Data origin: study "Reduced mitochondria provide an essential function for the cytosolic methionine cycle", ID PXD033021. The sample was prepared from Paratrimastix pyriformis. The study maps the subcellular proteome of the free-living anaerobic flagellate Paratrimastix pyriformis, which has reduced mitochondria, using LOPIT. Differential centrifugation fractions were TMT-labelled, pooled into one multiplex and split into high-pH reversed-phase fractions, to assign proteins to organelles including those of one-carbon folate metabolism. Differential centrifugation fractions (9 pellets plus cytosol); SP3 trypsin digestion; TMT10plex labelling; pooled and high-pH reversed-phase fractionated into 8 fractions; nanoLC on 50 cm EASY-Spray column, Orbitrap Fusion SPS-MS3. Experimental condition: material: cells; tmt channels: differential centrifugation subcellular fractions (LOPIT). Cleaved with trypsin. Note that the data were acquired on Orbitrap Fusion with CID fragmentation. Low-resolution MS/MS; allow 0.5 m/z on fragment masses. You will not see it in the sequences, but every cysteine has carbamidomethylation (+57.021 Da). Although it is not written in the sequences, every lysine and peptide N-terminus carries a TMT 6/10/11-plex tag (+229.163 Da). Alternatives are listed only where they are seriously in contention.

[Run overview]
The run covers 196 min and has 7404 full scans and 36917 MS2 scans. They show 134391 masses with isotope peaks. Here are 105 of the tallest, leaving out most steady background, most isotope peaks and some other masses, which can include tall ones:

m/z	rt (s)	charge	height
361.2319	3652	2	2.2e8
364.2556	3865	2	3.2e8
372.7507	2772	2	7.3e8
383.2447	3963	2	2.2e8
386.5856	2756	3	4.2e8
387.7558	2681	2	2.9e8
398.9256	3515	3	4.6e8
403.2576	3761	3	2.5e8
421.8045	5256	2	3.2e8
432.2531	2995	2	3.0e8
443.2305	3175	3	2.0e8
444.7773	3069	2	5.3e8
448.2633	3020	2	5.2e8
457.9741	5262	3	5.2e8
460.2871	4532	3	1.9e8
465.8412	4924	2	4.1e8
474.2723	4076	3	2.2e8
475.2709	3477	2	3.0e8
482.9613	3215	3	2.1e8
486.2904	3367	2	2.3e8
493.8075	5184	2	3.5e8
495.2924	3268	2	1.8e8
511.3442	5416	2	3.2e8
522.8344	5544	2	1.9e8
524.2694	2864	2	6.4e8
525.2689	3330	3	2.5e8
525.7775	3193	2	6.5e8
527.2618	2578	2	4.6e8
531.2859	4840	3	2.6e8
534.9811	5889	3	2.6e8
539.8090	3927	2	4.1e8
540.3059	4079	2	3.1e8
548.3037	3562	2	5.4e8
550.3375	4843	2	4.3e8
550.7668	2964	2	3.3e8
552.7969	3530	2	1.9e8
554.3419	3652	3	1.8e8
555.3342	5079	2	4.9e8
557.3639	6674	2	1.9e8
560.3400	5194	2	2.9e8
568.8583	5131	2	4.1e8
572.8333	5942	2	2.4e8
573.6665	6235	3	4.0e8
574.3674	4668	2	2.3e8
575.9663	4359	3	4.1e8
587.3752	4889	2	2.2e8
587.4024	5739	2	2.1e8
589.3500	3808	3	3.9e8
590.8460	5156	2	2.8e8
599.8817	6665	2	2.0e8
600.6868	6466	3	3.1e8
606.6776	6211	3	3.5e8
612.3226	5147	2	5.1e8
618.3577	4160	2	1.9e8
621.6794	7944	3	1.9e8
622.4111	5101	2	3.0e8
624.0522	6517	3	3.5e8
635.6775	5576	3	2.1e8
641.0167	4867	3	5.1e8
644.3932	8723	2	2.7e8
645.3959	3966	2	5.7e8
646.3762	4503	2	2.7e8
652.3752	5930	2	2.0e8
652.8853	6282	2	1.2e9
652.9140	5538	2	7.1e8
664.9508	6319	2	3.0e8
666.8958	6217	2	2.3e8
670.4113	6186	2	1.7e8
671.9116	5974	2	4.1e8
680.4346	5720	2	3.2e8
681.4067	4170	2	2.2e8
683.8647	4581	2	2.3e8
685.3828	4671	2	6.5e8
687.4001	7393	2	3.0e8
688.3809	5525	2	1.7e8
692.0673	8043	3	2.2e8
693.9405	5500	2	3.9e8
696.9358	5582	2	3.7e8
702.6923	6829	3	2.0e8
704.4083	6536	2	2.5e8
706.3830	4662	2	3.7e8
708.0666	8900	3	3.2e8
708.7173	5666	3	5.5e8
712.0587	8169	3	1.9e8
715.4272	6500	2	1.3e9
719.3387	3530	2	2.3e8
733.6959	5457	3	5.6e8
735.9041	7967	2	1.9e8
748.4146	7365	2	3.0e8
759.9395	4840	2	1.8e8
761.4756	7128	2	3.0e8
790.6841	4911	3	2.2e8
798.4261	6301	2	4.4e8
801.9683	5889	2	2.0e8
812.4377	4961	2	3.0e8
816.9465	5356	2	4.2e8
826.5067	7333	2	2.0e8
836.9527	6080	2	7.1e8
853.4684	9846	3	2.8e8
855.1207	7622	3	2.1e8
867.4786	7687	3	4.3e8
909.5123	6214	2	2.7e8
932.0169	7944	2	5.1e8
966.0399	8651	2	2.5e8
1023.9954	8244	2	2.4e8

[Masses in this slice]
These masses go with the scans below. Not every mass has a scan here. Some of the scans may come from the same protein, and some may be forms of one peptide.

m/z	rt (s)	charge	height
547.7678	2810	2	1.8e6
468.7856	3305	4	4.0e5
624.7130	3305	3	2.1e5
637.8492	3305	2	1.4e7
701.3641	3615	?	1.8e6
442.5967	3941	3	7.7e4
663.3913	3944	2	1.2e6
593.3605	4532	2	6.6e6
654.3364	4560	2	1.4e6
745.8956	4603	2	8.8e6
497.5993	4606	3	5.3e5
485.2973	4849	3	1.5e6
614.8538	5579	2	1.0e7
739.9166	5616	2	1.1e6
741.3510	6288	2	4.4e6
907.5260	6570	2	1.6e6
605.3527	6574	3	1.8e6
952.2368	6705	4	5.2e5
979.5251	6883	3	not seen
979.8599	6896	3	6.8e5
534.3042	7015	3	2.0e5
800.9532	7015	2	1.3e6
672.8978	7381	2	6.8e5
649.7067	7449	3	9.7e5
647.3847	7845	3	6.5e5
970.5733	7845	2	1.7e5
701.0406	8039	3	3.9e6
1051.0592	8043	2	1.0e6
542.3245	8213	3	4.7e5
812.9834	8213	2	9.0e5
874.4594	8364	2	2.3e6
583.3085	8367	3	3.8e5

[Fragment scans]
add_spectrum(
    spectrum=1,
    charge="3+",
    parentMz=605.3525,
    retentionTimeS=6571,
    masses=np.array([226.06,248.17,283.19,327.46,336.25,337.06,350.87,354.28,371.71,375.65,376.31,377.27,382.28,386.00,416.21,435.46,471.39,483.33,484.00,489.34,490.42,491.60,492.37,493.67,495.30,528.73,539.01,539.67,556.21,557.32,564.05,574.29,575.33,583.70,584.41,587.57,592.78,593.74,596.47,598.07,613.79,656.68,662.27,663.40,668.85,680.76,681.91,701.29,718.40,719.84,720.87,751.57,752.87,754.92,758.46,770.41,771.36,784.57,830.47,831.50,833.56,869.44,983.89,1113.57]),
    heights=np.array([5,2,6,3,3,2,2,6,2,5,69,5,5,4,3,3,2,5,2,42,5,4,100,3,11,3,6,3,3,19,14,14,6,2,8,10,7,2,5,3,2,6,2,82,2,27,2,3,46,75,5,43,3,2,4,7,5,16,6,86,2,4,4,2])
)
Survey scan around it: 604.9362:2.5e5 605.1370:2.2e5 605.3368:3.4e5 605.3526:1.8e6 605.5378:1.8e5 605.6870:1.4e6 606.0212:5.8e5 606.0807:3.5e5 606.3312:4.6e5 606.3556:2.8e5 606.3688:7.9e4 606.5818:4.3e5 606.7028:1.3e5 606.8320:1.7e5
Identified fragments:
  492.37 y7²⁺
  831.50 b6
  663.40 b11²⁺
  719.84 b12²⁺
  376.31 y1
  718.40 b5
  489.34 y2
  557.32 b9²⁺ or b3-NH3
  574.29 b3
  584.41 y3-H2O
  575.33 b3 isotope
  490.42 y2 isotope
  377.27 y1 isotope
  758.46 y5
  471.39 y2-H2O
  1113.57 b9
Candidate peptides:
1. DDNSGIPQGVLLK	99%
Source protein: Flagellar protofilament ribbon protein rib74 (PAPYR_6646, A0ABQ8UEV6)

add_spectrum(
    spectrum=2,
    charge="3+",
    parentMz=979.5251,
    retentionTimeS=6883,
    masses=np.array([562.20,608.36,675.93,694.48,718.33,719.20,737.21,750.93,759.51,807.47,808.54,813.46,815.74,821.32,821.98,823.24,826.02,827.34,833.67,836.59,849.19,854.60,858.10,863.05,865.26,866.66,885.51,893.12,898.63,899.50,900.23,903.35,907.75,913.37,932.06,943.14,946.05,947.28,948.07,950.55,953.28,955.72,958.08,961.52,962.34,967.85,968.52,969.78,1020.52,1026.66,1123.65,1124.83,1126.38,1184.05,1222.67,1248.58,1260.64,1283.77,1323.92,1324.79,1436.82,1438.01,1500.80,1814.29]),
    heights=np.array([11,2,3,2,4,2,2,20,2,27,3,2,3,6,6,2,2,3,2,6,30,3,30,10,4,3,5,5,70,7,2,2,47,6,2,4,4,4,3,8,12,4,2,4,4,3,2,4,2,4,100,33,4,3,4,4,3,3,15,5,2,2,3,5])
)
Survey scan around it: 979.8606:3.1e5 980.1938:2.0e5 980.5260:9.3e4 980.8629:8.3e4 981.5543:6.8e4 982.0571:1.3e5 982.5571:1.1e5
Identified fragments:
  1123.65 y11
  898.63 y8
  907.75 b15²⁺
  1124.83 y11 isotope
  849.19 b14-H2O²⁺
  858.10 b14²⁺
  807.47 b13²⁺
  750.93 b12²⁺
  1323.92 y13
  562.20 y11²⁺
  899.50 y8 isotope
  1814.29 b15
  1324.79 y13 isotope
  969.78 y9
  1026.66 y10
  961.52 b6-NH3
  1222.67 y12
  1283.77 b23²⁺
  1184.05 b21²⁺
  1500.80 b12
  854.60 y17²⁺
  1436.82 y14
  1438.01 y14 isotope
  694.48 b11²⁺
Candidate peptides:
1. RGCDFIPPGSALITVPGAAQQEAPVR	99%
Source protein: Flagellar protofilament ribbon protein rib74 (PAPYR_6646, A0ABQ8UEV6)

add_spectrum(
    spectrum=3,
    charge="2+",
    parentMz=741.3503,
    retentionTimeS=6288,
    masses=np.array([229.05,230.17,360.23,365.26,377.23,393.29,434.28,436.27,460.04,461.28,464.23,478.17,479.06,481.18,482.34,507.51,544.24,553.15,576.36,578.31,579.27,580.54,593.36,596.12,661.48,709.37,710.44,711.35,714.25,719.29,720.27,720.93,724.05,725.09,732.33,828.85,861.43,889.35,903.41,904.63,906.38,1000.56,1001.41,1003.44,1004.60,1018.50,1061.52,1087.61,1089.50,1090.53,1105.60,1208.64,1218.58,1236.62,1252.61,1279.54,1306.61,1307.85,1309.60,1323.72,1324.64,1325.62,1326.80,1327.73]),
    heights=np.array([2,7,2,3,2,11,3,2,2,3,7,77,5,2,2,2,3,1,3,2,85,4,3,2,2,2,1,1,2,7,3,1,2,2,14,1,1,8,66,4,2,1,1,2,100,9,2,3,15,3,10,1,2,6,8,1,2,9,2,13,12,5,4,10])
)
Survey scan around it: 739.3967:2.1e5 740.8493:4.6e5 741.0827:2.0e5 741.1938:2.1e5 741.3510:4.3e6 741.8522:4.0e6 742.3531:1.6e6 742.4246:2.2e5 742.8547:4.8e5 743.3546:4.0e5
Identified fragments:
  1004.60 b6
  579.27 b3
  478.17 y4
  903.41 y7
  1089.50 y9
  732.33 prec-H2O²⁺
  393.29 b1
  1105.60 b7
  1307.85 b9
  1018.50 y8
  889.35 b5
  464.23 b2
  1236.62 b8
  479.06 y4 isotope
  365.26 a1
  1087.61 b7-H2O
  593.36 y5
  461.28 y4-NH3
  576.36 y5-NH3
  1090.53 y9 isotope
  1218.58 b8-H2O
Candidate peptides:
1. YADYFDTMAR	99%
Source protein: GPI anchored protein (PAPYR_1979, A0ABQ8UQH4)

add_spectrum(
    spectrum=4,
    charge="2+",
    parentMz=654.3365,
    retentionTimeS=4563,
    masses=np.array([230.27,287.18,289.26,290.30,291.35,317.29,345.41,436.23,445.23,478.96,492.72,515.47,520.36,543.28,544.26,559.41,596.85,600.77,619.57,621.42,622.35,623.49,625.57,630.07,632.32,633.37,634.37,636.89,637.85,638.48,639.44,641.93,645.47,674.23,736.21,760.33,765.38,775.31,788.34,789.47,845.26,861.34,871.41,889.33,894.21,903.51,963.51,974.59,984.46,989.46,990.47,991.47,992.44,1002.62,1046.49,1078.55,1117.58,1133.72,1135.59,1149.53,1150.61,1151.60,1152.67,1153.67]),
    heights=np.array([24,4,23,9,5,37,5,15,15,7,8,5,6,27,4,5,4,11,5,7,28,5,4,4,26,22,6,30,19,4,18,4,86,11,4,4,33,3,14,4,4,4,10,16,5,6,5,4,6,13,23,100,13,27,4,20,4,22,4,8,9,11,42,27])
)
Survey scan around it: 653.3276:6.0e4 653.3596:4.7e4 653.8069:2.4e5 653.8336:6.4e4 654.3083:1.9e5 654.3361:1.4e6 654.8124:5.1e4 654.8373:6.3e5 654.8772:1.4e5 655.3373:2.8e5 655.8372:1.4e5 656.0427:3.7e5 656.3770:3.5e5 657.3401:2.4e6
Identified fragments:
  991.47 y8
  645.47 prec-H2O²⁺
  317.29 b1
  765.38 y6
  1002.62 b7
  543.28 b3
  289.26 a1
  1133.72 b8
  889.33 b6
  788.34 b5
  992.44 y8 isotope
  674.23 b4
  871.41 b6-H2O
  984.46 b7-H2O
  520.36 y4
  515.47 a3
  544.26 b3 isotope
  789.47 b5 isotope
Candidate peptides:
1. SPEMNTLMR	99%
Source protein: La-related protein 1 (PAPYR_2051, A0ABQ8UXJ6)

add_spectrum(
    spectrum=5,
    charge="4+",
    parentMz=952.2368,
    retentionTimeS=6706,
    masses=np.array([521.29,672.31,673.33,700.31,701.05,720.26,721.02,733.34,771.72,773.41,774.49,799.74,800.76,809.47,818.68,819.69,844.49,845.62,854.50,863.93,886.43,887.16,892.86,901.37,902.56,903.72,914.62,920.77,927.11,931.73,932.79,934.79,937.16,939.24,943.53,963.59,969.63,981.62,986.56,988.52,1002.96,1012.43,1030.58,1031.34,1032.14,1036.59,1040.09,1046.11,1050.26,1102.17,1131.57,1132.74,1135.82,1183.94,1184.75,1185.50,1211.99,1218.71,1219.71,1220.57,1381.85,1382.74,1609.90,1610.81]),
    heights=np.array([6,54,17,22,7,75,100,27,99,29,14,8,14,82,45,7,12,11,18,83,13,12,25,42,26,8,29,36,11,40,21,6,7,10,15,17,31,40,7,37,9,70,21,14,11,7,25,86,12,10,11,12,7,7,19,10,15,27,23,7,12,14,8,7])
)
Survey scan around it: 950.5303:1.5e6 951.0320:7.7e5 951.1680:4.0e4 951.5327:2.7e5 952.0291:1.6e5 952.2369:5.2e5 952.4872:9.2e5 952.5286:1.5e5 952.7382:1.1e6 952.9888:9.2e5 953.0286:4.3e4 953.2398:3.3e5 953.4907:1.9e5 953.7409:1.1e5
Identified fragments:
  771.72 b19³⁺
  809.47 b20³⁺
  720.26 b11²⁺
  672.31 y6
  818.68 b13²⁺
  901.37 y9
  931.73 b15²⁺
  988.52 b25³⁺ or y27³⁺
  773.41 y7
  914.62 y17-H2O²⁺ or a7
  1218.71 y12
  733.34 b18³⁺
  902.56 y9 isotope
  1219.71 y12 isotope
  700.31 b17³⁺
  1030.58 y10
  673.33 y6 isotope
  774.49 y7 isotope
  844.49 y8
  1381.85 y13
  1131.57 y11
  1609.90 y15
  1135.82 y21²⁺
  1183.94 y22²⁺
  1610.81 y15 isotope
  521.29 b2
Candidate peptides:
1. YQPGAPVREPDPVPEVHVDLYSTEGATPATLDR	99%
Source protein: Transporter (PAPYR_9565, A0ABQ8U837)

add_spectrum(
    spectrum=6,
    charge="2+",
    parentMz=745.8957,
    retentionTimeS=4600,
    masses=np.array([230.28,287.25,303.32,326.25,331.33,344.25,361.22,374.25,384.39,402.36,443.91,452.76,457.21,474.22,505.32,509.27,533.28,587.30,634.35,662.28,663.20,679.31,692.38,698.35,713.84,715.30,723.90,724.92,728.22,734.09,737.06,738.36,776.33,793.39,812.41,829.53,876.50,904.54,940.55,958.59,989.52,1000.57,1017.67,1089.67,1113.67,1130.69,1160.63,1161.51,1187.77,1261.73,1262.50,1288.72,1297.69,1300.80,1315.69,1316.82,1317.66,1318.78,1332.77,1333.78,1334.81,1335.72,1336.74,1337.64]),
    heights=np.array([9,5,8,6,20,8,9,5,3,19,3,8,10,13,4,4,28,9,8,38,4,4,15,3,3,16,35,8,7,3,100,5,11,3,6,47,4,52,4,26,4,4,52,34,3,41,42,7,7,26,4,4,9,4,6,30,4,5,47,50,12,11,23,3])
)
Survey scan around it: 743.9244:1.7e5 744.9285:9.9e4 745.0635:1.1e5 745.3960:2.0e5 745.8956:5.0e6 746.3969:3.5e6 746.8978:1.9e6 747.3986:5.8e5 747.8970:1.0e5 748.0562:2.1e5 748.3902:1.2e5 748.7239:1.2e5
Identified fragments:
  737.06 prec-H2O²⁺
  904.54 b6
  1017.67 b7
  829.53 y7
  1160.63 y10
  1130.69 b8
  662.28 b4
  1089.67 y9
  1316.82 b10
  533.28 b3
  958.59 y8
  331.33 b1
  402.36 b2
  715.30 y6
  474.22 y4
  776.33 b5
  457.21 y4-NH3
  361.22 y3
  587.30 y5
  634.35 a4
  303.32 a1
  344.25 y3-NH3
  1161.51 y10 isotope
  1187.77 b9
  812.41 y7-NH3
  287.25 y2-NH3
  374.25 a2
  1000.57 b7-NH3
  505.32 a3
  940.55 y8-H2O
  876.50 a6
  989.52 a7
  1288.72 a10
  1317.66 b10 isotope
  663.20 b4 isotope
  698.35 y6-NH3
  1113.67 b8-NH3
  384.39 b2-H2O
Candidate peptides:
1. TAMENQIIGER	99%
Source protein: Band 7 domain-containing protein (PAPYR_3000, A0ABQ8UQP2)

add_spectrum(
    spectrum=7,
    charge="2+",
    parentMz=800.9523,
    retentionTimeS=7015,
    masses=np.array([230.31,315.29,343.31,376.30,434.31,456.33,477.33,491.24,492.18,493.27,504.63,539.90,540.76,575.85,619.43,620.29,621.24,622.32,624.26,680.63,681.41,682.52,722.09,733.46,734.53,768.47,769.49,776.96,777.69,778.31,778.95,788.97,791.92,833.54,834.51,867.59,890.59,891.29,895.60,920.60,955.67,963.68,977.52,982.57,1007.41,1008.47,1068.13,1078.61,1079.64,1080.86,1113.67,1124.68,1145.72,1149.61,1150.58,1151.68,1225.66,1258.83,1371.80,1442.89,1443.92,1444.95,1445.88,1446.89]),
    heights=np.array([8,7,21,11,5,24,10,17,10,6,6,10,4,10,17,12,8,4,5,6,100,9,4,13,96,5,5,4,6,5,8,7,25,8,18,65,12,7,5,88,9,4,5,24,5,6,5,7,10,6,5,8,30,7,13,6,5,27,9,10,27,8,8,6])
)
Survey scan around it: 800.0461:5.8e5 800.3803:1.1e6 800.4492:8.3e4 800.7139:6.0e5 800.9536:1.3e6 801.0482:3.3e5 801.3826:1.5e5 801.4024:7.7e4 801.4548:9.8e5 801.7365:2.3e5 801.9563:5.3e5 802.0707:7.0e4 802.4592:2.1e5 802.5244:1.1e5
Identified fragments:
  681.41 y4
  734.53 b4
  920.60 b6
  867.59 y6
  1145.72 y8
  1258.83 y9
  791.92 prec-H2O²⁺
  456.33 b2
  982.57 y7
  343.31 b1
  619.43 b3
  376.30 y1
  477.33 y2
  682.52 y4 isotope
  1124.68 b8
  315.29 a1
  977.52 b7
  1225.66 b9
  434.31 y6²⁺
Candidate peptides:
1. LLYDADGFTK	99%
Source protein: Flagellar protofilament ribbon protein rib74 (PAPYR_6646, A0ABQ8UEV6)

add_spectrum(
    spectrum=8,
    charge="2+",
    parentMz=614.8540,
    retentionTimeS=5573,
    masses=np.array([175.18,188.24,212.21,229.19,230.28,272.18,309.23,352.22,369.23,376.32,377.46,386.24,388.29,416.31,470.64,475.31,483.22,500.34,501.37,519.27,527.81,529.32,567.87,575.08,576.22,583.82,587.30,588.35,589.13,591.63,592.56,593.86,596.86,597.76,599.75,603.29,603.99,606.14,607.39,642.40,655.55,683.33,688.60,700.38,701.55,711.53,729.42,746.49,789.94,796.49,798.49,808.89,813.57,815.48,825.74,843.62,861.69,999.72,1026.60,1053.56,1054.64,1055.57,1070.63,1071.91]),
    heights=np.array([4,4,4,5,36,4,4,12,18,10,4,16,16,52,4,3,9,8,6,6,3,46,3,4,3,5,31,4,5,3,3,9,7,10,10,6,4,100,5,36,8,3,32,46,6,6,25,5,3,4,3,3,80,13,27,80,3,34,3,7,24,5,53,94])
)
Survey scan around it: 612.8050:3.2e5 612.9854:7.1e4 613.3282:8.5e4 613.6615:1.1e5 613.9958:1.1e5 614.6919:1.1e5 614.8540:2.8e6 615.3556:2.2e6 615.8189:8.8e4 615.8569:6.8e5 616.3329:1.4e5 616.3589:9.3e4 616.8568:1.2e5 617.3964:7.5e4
Identified fragments:
  606.14 prec-H2O²⁺
  813.57 y7
  843.62 b5
  416.31 b1
  529.32 b2
  700.38 y6
  642.40 b3
  587.30 y5
  729.42 b4
  1054.64 b7
  369.23 y3-NH3
  386.24 y3
  388.29 a1
  815.48 a5
  483.22 y4-NH3
  500.34 y4
  711.53 b4-H2O
  1055.57 b7 isotope
  796.49 y7-NH3
  588.35 y5 isotope
  272.18 y2-NH3
  175.18 y1
  1026.60 a7
  683.33 y6-NH3
Candidate peptides:
1. WLLSNPNR	99%
Source protein: Uncharacterized protein (PAPYR_804, A0ABQ8UXD9)

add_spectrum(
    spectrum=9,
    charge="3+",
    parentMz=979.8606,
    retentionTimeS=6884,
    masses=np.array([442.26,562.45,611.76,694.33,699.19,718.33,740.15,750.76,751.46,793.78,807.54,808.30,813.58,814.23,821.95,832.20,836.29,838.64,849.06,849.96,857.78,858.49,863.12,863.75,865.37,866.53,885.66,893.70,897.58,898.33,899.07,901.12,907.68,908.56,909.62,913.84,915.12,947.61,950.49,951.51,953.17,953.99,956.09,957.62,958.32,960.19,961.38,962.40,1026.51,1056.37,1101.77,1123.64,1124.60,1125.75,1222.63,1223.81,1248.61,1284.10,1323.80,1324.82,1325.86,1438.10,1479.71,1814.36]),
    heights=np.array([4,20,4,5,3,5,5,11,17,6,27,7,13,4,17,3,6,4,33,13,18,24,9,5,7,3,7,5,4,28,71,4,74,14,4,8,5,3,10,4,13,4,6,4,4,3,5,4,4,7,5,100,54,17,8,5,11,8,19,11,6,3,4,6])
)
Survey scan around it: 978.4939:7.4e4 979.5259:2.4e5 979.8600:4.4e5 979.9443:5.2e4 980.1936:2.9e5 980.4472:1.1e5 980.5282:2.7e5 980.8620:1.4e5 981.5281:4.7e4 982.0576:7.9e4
Identified fragments:
  1123.64 y11
  907.68 b15²⁺
  1124.60 y11 isotope
  849.06 b14-H2O²⁺
  898.33 y8
  807.54 b13²⁺
  562.45 y11²⁺
  1323.80 y13
  857.78 b14²⁺
  1248.61 b22²⁺
  1324.82 y13 isotope
  750.76 b12²⁺
  950.49 a6
  1222.63 y12
  1284.10 b23²⁺
  865.37 b5
  956.09 b16²⁺
  1223.81 y12 isotope
  718.33 b4
  694.33 b11²⁺
  1026.51 y10
  611.76 y12²⁺
  442.26 y4
  866.53 b5 isotope
Candidate peptides:
1. RGCDFIPPGSALITVPGAAQQEAPVR as its M+1 isotope	90%
Source protein: Flagellar protofilament ribbon protein rib74 (PAPYR_6646, A0ABQ8UEV6)

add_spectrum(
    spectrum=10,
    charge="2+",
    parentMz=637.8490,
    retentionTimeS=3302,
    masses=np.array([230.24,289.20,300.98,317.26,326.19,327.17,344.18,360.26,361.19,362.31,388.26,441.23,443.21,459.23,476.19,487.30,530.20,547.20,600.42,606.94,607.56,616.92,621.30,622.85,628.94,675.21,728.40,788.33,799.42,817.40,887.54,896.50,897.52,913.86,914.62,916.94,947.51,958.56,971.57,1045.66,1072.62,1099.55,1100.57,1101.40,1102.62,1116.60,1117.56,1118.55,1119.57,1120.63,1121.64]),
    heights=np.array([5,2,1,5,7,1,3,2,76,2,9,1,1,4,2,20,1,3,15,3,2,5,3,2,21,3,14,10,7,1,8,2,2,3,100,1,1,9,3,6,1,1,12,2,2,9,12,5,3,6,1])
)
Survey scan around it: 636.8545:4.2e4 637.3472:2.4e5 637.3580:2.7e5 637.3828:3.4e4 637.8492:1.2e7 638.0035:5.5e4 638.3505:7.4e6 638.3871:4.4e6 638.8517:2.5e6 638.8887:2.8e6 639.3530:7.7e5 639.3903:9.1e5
Identified fragments:
  914.62 b7
  361.19 y3
  628.94 prec-H2O²⁺
  487.30 b3
  600.42 b4
  728.40 b5
  1100.57 b9
  788.33 y7
  388.26 b2
  958.56 y9
  887.54 y8
  799.42 b6
  317.26 b1
  675.21 y6
  971.57 b8
  547.20 y5
  344.18 y3-NH3
  362.31 y3 isotope
  289.20 a1
  360.26 a2
  476.19 y4
  1101.40 b9 isotope
  896.50 b7-H2O
Candidate peptides:
1. SAVLQADGER	99%
Source protein: Band 7 domain-containing protein (PAPYR_3000, A0ABQ8UQP2)

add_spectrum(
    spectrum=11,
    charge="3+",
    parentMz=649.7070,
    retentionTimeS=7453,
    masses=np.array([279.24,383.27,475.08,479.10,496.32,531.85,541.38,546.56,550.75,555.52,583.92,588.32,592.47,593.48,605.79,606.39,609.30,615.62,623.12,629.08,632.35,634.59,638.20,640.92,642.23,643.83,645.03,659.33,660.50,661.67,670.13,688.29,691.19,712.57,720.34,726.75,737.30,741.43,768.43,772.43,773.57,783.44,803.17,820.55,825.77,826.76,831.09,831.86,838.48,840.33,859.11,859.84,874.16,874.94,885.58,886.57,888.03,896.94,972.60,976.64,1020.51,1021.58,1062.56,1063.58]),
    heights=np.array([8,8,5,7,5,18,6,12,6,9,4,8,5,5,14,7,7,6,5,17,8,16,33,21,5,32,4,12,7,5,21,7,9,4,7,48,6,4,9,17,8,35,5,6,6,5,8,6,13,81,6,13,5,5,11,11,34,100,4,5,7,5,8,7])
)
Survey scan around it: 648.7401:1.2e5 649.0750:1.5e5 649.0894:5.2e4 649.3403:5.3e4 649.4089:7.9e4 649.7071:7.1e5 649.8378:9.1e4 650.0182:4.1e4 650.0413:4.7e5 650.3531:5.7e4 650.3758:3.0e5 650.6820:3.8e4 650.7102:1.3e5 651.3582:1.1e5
Identified fragments:
  896.94 b14²⁺
  840.33 b13²⁺
  726.75 b11²⁺
  783.44 b12²⁺
  643.83 prec-H2O³⁺
  670.13 b10²⁺
  531.85 y9²⁺
  772.43 b5
  605.79 b9²⁺
  838.48 y7
  546.56 b8-H2O²⁺
  659.33 b4
  885.58 b6
  555.52 b8²⁺
  1062.56 y9
  773.57 b5 isotope
  588.32 y10²⁺
  383.27 y3
  831.09 b13-H2O²⁺
  1063.58 y9 isotope
  609.30 y5
  660.50 b4 isotope
  496.32 y4
  803.17 y14²⁺
  972.60 b7
Candidate peptides:
1. IMGQLISHTQLINLH	99%
Source protein: Uncharacterized protein (PAPYR_804, A0ABQ8UXD9)

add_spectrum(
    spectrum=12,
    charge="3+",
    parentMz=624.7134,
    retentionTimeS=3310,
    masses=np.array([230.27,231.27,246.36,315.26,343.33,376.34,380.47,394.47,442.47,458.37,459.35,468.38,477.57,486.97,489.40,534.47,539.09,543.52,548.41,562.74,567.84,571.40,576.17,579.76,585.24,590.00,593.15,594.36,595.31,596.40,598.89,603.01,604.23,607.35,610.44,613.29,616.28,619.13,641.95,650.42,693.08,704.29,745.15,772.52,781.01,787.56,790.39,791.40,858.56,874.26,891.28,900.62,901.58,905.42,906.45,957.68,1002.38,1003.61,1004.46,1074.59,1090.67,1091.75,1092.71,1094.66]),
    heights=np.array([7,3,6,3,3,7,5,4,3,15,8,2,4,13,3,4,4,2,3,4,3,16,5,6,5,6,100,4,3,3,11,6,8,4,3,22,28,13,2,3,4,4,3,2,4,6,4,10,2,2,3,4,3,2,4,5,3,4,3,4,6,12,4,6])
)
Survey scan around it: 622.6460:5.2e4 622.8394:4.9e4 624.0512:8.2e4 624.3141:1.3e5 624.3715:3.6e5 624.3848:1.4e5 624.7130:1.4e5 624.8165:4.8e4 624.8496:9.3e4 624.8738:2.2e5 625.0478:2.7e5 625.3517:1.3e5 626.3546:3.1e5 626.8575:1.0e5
Identified fragments:
  458.37 b6²⁺
  486.97 b7²⁺
  619.13 prec-H2O³⁺
  376.34 y1
  787.56 b5
  957.68 y7
  900.62 y6
  489.40 y2
  650.42 b4
  343.33 b1
  442.47 b2
  543.52 y8²⁺
  641.95 b10²⁺
Candidate peptides:
1. IVHAHQGPVNTIK	99%
Source protein: Uncharacterized protein (PAPYR_2042, A0ABQ8UQP7)

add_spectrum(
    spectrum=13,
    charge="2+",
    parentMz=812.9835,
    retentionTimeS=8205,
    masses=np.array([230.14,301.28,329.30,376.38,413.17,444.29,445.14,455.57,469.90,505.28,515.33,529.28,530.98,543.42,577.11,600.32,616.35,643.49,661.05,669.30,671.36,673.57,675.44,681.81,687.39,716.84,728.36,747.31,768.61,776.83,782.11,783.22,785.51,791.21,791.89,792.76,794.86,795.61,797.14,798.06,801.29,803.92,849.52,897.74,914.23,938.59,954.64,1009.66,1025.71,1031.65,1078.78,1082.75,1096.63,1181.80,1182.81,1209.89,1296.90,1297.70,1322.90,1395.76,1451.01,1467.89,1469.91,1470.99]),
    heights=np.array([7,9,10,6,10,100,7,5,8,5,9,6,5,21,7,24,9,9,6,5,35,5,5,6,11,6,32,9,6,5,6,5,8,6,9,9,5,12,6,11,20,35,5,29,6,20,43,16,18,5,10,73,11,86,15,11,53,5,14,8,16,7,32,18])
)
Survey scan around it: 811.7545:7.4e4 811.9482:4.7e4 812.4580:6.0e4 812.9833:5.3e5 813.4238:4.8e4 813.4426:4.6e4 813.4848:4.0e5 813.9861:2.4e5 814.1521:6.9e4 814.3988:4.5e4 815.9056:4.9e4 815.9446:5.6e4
Identified fragments:
  444.29 b2
  1181.80 y12
  1082.75 y11
  1296.90 y13
  954.64 y9
  803.92 prec-H2O²⁺
  671.36 b5
  728.36 b6
  897.74 y8
  600.32 b4
  543.42 b3
  938.59 b8
  1025.71 y10
  1009.66 b9
  1451.01 b13
  1182.81 y12 isotope
  1322.90 b12
  1209.89 b11
  687.39 y6
  1096.63 b10
  1078.78 b10-H2O
  329.30 b1
  301.28 a1
  515.33 a3
  616.35 y5
  643.49 a5
  445.14 b2 isotope
  529.28 y4
Candidate peptides:
1. VDVGAGPLASLLQR	99%
Source protein: La-related protein 1 (PAPYR_2051, A0ABQ8UXJ6)

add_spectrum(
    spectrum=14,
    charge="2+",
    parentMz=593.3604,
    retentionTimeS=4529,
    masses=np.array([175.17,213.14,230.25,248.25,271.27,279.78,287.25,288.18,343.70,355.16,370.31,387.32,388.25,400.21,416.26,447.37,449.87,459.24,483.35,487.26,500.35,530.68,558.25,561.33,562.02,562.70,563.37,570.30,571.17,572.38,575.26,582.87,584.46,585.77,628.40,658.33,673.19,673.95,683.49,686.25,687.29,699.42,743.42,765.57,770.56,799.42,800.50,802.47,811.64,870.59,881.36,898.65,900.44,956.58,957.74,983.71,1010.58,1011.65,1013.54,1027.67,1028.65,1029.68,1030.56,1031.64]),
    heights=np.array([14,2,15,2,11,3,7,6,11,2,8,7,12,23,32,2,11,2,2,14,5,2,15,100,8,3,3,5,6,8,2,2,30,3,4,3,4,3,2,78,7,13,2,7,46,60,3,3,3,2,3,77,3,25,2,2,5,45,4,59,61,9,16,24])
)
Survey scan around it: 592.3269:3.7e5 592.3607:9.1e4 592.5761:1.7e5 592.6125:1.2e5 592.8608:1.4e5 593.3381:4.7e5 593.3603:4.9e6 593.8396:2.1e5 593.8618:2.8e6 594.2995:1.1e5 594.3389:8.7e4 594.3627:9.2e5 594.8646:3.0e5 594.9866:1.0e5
Identified fragments:
  686.25 b5
  898.65 b7
  799.42 b6
  770.56 y7
  1011.65 b8
  416.26 b2
  584.46 prec-H2O²⁺
  558.25 b4
  175.17 y1
  487.26 b3
  699.42 y6
  388.25 a2
  271.27 y2-NH3
  370.31 y3-NH3
  387.32 y3
  687.29 b5 isotope
  287.25 b1
  288.18 y2
  500.35 y4
  628.40 y5
  800.50 b6 isotope
  658.33 a5
  459.24 a3
  483.35 y4-NH3
Candidate peptides:
1. GEAAQIVLR	99%
Source protein: Band 7 domain-containing protein (PAPYR_3000, A0ABQ8UQP2)

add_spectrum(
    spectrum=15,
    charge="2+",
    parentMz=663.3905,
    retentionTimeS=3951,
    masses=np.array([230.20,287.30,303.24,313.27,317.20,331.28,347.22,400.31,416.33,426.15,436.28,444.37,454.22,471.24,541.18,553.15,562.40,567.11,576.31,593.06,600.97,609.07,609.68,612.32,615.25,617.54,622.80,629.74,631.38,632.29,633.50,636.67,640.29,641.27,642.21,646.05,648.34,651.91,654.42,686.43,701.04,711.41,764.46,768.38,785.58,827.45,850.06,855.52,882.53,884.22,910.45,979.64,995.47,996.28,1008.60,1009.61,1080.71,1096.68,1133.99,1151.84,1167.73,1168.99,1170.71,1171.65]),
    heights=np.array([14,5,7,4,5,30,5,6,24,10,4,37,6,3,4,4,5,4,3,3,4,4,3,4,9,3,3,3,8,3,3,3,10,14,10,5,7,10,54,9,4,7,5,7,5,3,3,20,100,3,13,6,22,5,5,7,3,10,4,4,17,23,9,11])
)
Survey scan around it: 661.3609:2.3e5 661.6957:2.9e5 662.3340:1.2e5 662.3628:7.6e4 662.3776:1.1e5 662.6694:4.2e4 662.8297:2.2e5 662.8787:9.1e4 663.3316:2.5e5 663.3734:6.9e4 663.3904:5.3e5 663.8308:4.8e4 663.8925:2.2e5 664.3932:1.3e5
Identified fragments:
  882.53 y9
  654.42 prec-H2O²⁺
  444.37 b2
  331.28 b1
  416.33 a2
  995.47 y10
  855.52 b7
  426.15 b2-H2O
  640.29 b4
  615.25 y6
  686.43 y7
  711.41 b5
  303.24 a1
  454.22 y4-NH3
  785.58 y8
  996.28 y10 isotope
  1151.84 b10
  612.32 a4
  1080.71 b9
  471.24 y4
Candidate peptides:
1. TLPVAGSPQAR	99%
Source protein: Uncharacterized protein (PAPYR_804, A0ABQ8UXD9)

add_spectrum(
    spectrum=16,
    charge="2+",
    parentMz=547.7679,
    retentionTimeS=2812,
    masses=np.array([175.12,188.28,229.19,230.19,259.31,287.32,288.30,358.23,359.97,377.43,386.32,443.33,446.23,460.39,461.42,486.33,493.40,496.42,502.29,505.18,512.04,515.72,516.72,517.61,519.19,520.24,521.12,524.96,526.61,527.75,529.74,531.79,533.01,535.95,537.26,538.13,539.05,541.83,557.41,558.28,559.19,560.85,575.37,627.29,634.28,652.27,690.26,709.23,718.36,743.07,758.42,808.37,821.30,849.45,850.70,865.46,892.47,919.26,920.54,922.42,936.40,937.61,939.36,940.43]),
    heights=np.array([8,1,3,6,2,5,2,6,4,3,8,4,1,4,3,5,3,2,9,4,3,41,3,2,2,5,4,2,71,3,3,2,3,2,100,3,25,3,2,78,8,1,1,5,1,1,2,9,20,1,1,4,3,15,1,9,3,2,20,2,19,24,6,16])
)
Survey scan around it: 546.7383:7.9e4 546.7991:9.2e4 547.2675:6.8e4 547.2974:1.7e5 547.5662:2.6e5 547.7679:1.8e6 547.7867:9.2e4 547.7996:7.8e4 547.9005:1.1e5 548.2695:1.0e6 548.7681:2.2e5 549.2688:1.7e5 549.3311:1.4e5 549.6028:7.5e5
Identified fragments:
  537.26 y4
  558.28 b4
  539.05 prec-H2O²⁺
  718.36 b5
  920.54 b7
  849.45 b6
  709.23 y6
  559.19 b4 isotope
  175.12 y1
  386.32 b2
  358.23 a2
  520.24 y4-NH3
  287.32 b1
  443.33 b3
  808.37 y7
  538.13 y4 isotope
  892.47 a7
  229.19 y2-NH3
Candidate peptides:
1. GVGDCMAR	99%
Source protein: Transporter (PAPYR_9565, A0ABQ8U837)

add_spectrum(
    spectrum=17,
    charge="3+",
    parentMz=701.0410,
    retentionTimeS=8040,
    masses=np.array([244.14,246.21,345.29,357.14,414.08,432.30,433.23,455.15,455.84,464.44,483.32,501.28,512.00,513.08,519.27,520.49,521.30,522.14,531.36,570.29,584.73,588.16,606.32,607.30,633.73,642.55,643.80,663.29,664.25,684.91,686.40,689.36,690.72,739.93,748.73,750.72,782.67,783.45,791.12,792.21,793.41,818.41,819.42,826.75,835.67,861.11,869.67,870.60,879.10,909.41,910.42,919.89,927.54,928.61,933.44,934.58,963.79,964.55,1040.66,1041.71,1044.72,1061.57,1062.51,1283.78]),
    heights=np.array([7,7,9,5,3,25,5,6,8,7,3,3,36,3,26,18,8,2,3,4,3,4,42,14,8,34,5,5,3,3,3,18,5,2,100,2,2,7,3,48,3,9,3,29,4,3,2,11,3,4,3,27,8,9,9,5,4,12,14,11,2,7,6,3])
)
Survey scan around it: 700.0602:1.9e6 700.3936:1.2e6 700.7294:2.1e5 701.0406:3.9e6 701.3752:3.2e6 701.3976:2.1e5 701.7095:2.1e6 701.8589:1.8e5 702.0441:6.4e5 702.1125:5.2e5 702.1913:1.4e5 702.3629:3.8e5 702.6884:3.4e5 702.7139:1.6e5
Identified fragments:
  748.73 b11²⁺
  792.21 b12²⁺
  606.32 y6
  642.55 b9²⁺
  519.27 y5
  432.30 y4
  607.30 y6 isotope
  1040.66 b7
  1041.71 b7 isotope
  933.44 y9
  928.61 b15²⁺
  345.29 y3
  818.41 y8 or y15-H2O²⁺
  927.54 b6
  1061.57 y10
  246.21 y2
  1062.51 y10 isotope
  433.23 y4 isotope
  663.29 b4
  934.58 y9 isotope
  909.41 b6-H2O
  531.36 y10²⁺
  879.10 b14²⁺
  664.25 b4 isotope
  501.28 y5-H2O
  1283.78 b9
Candidate peptides:
1. FASQYTIQDLVSSSVAR	99%
Source protein: GPI anchored protein (PAPYR_1979, A0ABQ8UQH4)

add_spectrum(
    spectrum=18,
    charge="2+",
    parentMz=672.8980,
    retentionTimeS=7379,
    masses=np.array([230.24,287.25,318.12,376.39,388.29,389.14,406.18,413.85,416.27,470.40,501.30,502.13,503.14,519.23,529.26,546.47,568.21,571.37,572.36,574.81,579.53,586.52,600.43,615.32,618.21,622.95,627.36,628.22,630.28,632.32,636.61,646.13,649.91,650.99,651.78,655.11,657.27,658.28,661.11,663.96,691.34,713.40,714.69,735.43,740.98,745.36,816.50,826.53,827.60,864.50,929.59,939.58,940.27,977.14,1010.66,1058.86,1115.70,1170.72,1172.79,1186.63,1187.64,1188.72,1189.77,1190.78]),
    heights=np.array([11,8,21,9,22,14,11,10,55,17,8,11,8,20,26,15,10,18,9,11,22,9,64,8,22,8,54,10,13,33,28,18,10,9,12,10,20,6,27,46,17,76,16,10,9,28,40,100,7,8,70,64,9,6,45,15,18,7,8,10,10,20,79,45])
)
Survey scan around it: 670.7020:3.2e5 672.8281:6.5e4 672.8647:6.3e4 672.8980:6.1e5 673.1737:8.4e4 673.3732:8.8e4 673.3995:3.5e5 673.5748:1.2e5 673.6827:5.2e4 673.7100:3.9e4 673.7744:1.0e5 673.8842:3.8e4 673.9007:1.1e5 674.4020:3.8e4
Identified fragments:
  826.53 b6
  713.40 b5
  929.59 y8
  600.43 b4
  939.58 b7
  416.27 b2
  663.96 prec-H2O²⁺
  1010.66 b8
  816.50 y7
  632.32 y5
  745.36 y6
  529.26 b3
  388.29 a2
  318.12 y2-NH3
  519.23 y4
  406.18 y3
  501.30 a3
  287.25 b1
  615.32 y5-NH3
  1170.72 b9
  827.60 b6 isotope
Candidate peptides:
1. GELALLLACR	99%
Source protein: Uncharacterized protein (PAPYR_10368, A0ABQ8U689)

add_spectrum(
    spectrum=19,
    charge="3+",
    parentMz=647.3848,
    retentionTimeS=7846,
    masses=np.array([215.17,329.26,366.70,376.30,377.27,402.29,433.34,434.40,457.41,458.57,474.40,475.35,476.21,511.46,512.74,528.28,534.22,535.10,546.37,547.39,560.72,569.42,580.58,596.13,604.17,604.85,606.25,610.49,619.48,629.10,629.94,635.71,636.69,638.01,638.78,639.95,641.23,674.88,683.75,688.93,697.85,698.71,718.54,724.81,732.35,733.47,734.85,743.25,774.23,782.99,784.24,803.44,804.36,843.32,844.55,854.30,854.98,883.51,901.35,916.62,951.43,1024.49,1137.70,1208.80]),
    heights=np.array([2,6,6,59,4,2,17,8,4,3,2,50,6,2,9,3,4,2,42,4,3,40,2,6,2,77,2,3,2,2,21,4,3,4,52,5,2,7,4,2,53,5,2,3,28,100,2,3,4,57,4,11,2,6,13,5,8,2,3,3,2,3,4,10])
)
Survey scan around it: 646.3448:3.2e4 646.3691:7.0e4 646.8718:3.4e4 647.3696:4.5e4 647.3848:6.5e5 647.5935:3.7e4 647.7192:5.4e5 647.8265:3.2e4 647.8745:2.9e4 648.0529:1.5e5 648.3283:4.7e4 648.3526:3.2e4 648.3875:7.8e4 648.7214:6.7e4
Identified fragments:
  733.47 b12²⁺
  604.85 b10²⁺
  376.30 y1
  782.99 b13²⁺
  697.85 b11²⁺
  475.35 y2
  546.37 y3
  569.42 b9²⁺
  732.35 y4
  803.44 y5
  1208.80 b10
  512.74 b8²⁺
  329.26 b1
  476.21 y2 isotope
  366.70 y4²⁺
  1137.70 b9
  377.27 y1 isotope
  547.39 y3 isotope
  1024.49 b8
  610.49 b4
  916.62 y6
  688.93 b11-H2O²⁺
  402.29 y5²⁺
  804.36 y5 isotope
Candidate peptides:
1. VPALDNGQLAWAVK	99%
Source protein: GPI anchored protein (PAPYR_1979, A0ABQ8UQH4)

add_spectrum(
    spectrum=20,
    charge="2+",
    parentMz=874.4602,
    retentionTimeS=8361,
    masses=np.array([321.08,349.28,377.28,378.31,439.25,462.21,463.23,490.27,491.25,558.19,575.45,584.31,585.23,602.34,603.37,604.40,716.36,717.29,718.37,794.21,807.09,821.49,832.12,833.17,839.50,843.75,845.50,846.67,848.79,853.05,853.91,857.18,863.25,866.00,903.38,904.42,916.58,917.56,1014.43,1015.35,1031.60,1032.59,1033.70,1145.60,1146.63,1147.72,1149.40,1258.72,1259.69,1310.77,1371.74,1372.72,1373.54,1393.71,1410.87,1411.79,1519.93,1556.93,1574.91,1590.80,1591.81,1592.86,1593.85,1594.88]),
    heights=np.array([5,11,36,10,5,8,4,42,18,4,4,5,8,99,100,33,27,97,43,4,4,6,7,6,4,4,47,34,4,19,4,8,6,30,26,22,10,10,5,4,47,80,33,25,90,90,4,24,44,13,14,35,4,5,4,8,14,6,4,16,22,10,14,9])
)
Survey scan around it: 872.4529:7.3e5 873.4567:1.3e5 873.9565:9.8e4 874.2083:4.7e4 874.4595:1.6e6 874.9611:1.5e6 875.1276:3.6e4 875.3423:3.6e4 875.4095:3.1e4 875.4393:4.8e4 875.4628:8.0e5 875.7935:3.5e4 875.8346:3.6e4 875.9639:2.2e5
Identified fragments:
  603.37 b3
  602.34 y4
  717.29 y5
  1146.63 b8
  1032.59 y8
  845.50 b5
  1031.60 b7
  718.37 y5 isotope
  490.27 b2
  377.28 b1
  604.40 b3 isotope
  1033.70 y8 isotope
  716.36 b4
  903.38 y7
  1145.60 y9
  1258.72 y10
  491.25 b2 isotope
  1371.74 y11
  349.28 a1
  916.58 b6
  378.31 b1 isotope
  585.23 y4-NH3
  462.21 a2
  1393.71 b10-NH3
  584.31 y4-H2O
  321.08 y2-NH3
  439.25 y3
  1014.43 y8-H2O
  1410.87 b10
  575.45 a3
Candidate peptides:
1. FLLLEADDYTYR	99%
Source protein: Flagellar protofilament ribbon protein rib74 (PAPYR_6646, A0ABQ8UEV6)

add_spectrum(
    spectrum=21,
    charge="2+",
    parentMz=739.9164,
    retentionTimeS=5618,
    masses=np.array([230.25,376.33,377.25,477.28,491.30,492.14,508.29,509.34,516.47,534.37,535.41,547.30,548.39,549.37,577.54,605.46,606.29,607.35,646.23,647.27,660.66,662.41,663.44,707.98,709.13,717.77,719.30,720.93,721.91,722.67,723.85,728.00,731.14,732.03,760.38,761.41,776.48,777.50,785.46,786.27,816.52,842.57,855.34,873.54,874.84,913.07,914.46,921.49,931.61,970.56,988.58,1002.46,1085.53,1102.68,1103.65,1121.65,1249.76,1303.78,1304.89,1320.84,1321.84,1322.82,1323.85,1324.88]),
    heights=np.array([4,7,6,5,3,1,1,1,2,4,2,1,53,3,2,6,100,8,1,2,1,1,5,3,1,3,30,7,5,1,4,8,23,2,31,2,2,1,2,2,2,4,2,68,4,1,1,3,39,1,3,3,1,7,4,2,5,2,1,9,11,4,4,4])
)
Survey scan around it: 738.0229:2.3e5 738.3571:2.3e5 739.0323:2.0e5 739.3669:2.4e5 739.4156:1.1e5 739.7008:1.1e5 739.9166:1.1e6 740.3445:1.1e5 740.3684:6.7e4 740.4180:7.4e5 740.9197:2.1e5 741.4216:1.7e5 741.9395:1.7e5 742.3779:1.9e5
Identified fragments:
  606.29 b3
  873.54 y6
  548.39 y3
  931.61 b6
  760.38 y5
  719.30 b4
  731.14 prec-H2O²⁺
  607.35 b3 isotope
  376.33 y1
  1102.68 y8
  663.44 y4
  477.28 y2
  988.58 y7
  549.37 y3 isotope
  491.30 b2
  1002.46 b7
  761.41 y5 isotope
  816.52 b5
Candidate peptides:
1. FNDLPDATK	99%
Source protein: Uncharacterized protein (PAPYR_8975, A0ABQ8U9G1)

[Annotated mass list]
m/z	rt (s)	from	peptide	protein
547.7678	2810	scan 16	GVGDCMAR	Transporter (A0ABQ8U837)
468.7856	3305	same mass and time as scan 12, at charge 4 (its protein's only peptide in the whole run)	IVHAHQGPVNTIK	Uncharacterized protein (A0ABQ8UQP7) (rests on one peptide)
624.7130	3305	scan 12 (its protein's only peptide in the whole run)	IVHAHQGPVNTIK	Uncharacterized protein (A0ABQ8UQP7) (rests on one peptide)
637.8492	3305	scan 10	SAVLQADGER	Band 7 domain-containing protein (A0ABQ8UQP2)
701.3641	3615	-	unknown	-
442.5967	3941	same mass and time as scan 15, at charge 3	TLPVAGSPQAR	Uncharacterized protein (A0ABQ8UXD9)
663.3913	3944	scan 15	TLPVAGSPQAR	Uncharacterized protein (A0ABQ8UXD9)
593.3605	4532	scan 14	GEAAQIVLR	Band 7 domain-containing protein (A0ABQ8UQP2)
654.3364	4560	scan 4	SPEMNTLMR	La-related protein 1 (A0ABQ8UXJ6)
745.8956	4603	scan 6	TAMENQIIGER	Band 7 domain-containing protein (A0ABQ8UQP2)
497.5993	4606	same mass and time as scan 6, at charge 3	TAMENQIIGER	Band 7 domain-containing protein (A0ABQ8UQP2)
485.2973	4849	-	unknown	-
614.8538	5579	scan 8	WLLSNPNR	Uncharacterized protein (A0ABQ8UXD9)
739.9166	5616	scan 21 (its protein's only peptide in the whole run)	FNDLPDATK	Uncharacterized protein (A0ABQ8U9G1) (rests on one peptide)
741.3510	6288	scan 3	YADYFDTMAR	GPI anchored protein (A0ABQ8UQH4)
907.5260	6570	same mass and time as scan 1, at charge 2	DDNSGIPQGVLLK	Flagellar protofilament ribbon protein rib74 (A0ABQ8UEV6)
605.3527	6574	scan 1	DDNSGIPQGVLLK	Flagellar protofilament ribbon protein rib74 (A0ABQ8UEV6)
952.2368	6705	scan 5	YQPGAPVREPDPVPEVHVDLYSTEGATPATLDR	Transporter (A0ABQ8U837)
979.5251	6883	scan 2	RGCDFIPPGSALITVPGAAQQEAPVR	Flagellar protofilament ribbon protein rib74 (A0ABQ8UEV6)
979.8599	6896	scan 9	RGCDFIPPGSALITVPGAAQQEAPVR as its M+1 isotope	Flagellar protofilament ribbon protein rib74 (A0ABQ8UEV6)
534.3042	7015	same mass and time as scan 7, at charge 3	LLYDADGFTK	Flagellar protofilament ribbon protein rib74 (A0ABQ8UEV6)
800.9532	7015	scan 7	LLYDADGFTK	Flagellar protofilament ribbon protein rib74 (A0ABQ8UEV6)
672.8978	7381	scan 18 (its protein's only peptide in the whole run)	GELALLLACR	Uncharacterized protein (A0ABQ8U689) (rests on one peptide)
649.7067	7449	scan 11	IMGQLISHTQLINLH	Uncharacterized protein (A0ABQ8UXD9)
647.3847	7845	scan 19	VPALDNGQLAWAVK	GPI anchored protein (A0ABQ8UQH4)
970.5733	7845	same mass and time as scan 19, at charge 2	VPALDNGQLAWAVK	GPI anchored protein (A0ABQ8UQH4)
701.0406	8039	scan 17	FASQYTIQDLVSSSVAR	GPI anchored protein (A0ABQ8UQH4)
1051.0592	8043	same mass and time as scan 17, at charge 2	FASQYTIQDLVSSSVAR	GPI anchored protein (A0ABQ8UQH4)
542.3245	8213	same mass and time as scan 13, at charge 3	VDVGAGPLASLLQR	La-related protein 1 (A0ABQ8UXJ6)
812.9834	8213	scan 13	VDVGAGPLASLLQR	La-related protein 1 (A0ABQ8UXJ6)
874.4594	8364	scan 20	FLLLEADDYTYR	Flagellar protofilament ribbon protein rib74 (A0ABQ8UEV6)
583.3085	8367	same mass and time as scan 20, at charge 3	FLLLEADDYTYR	Flagellar protofilament ribbon protein rib74 (A0ABQ8UEV6)

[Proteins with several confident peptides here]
- Scans 1, 2, 7, 9 and 20: 4 peptides of Flagellar protofilament ribbon protein rib74 (PAPYR_6646, A0ABQ8UEV6). These scans cover residues 131-143, 301-310, 463-474 and 481-506 of its 622 residues.
- Scans 3, 17 and 19: 3 peptides of GPI anchored protein (PAPYR_1979, A0ABQ8UQH4). These scans cover residues 34-50, 192-205 and 235-244 of its 2619 residues.
- Scans 4 and 13: 2 peptides of La-related protein 1 (PAPYR_2051, A0ABQ8UXJ6). These scans cover residues 1097-1105 and 1254-1267 of its 1389 residues.
- Scans 5 and 16: 2 peptides of Transporter (PAPYR_9565, A0ABQ8U837). These scans cover residues 274-281 and 483-515 of its 1211 residues.
- Scans 6, 10 and 14: 3 peptides of Band 7 domain-containing protein (PAPYR_3000, A0ABQ8UQP2). These scans cover residues 222-232, 236-245 and 254-262 of its 353 residues.
- Scans 8, 11 and 15: 3 peptides of Uncharacterized protein (PAPYR_804, A0ABQ8UXD9). These scans cover residues 77-91, 233-240 and 262-272 of its 324 residues.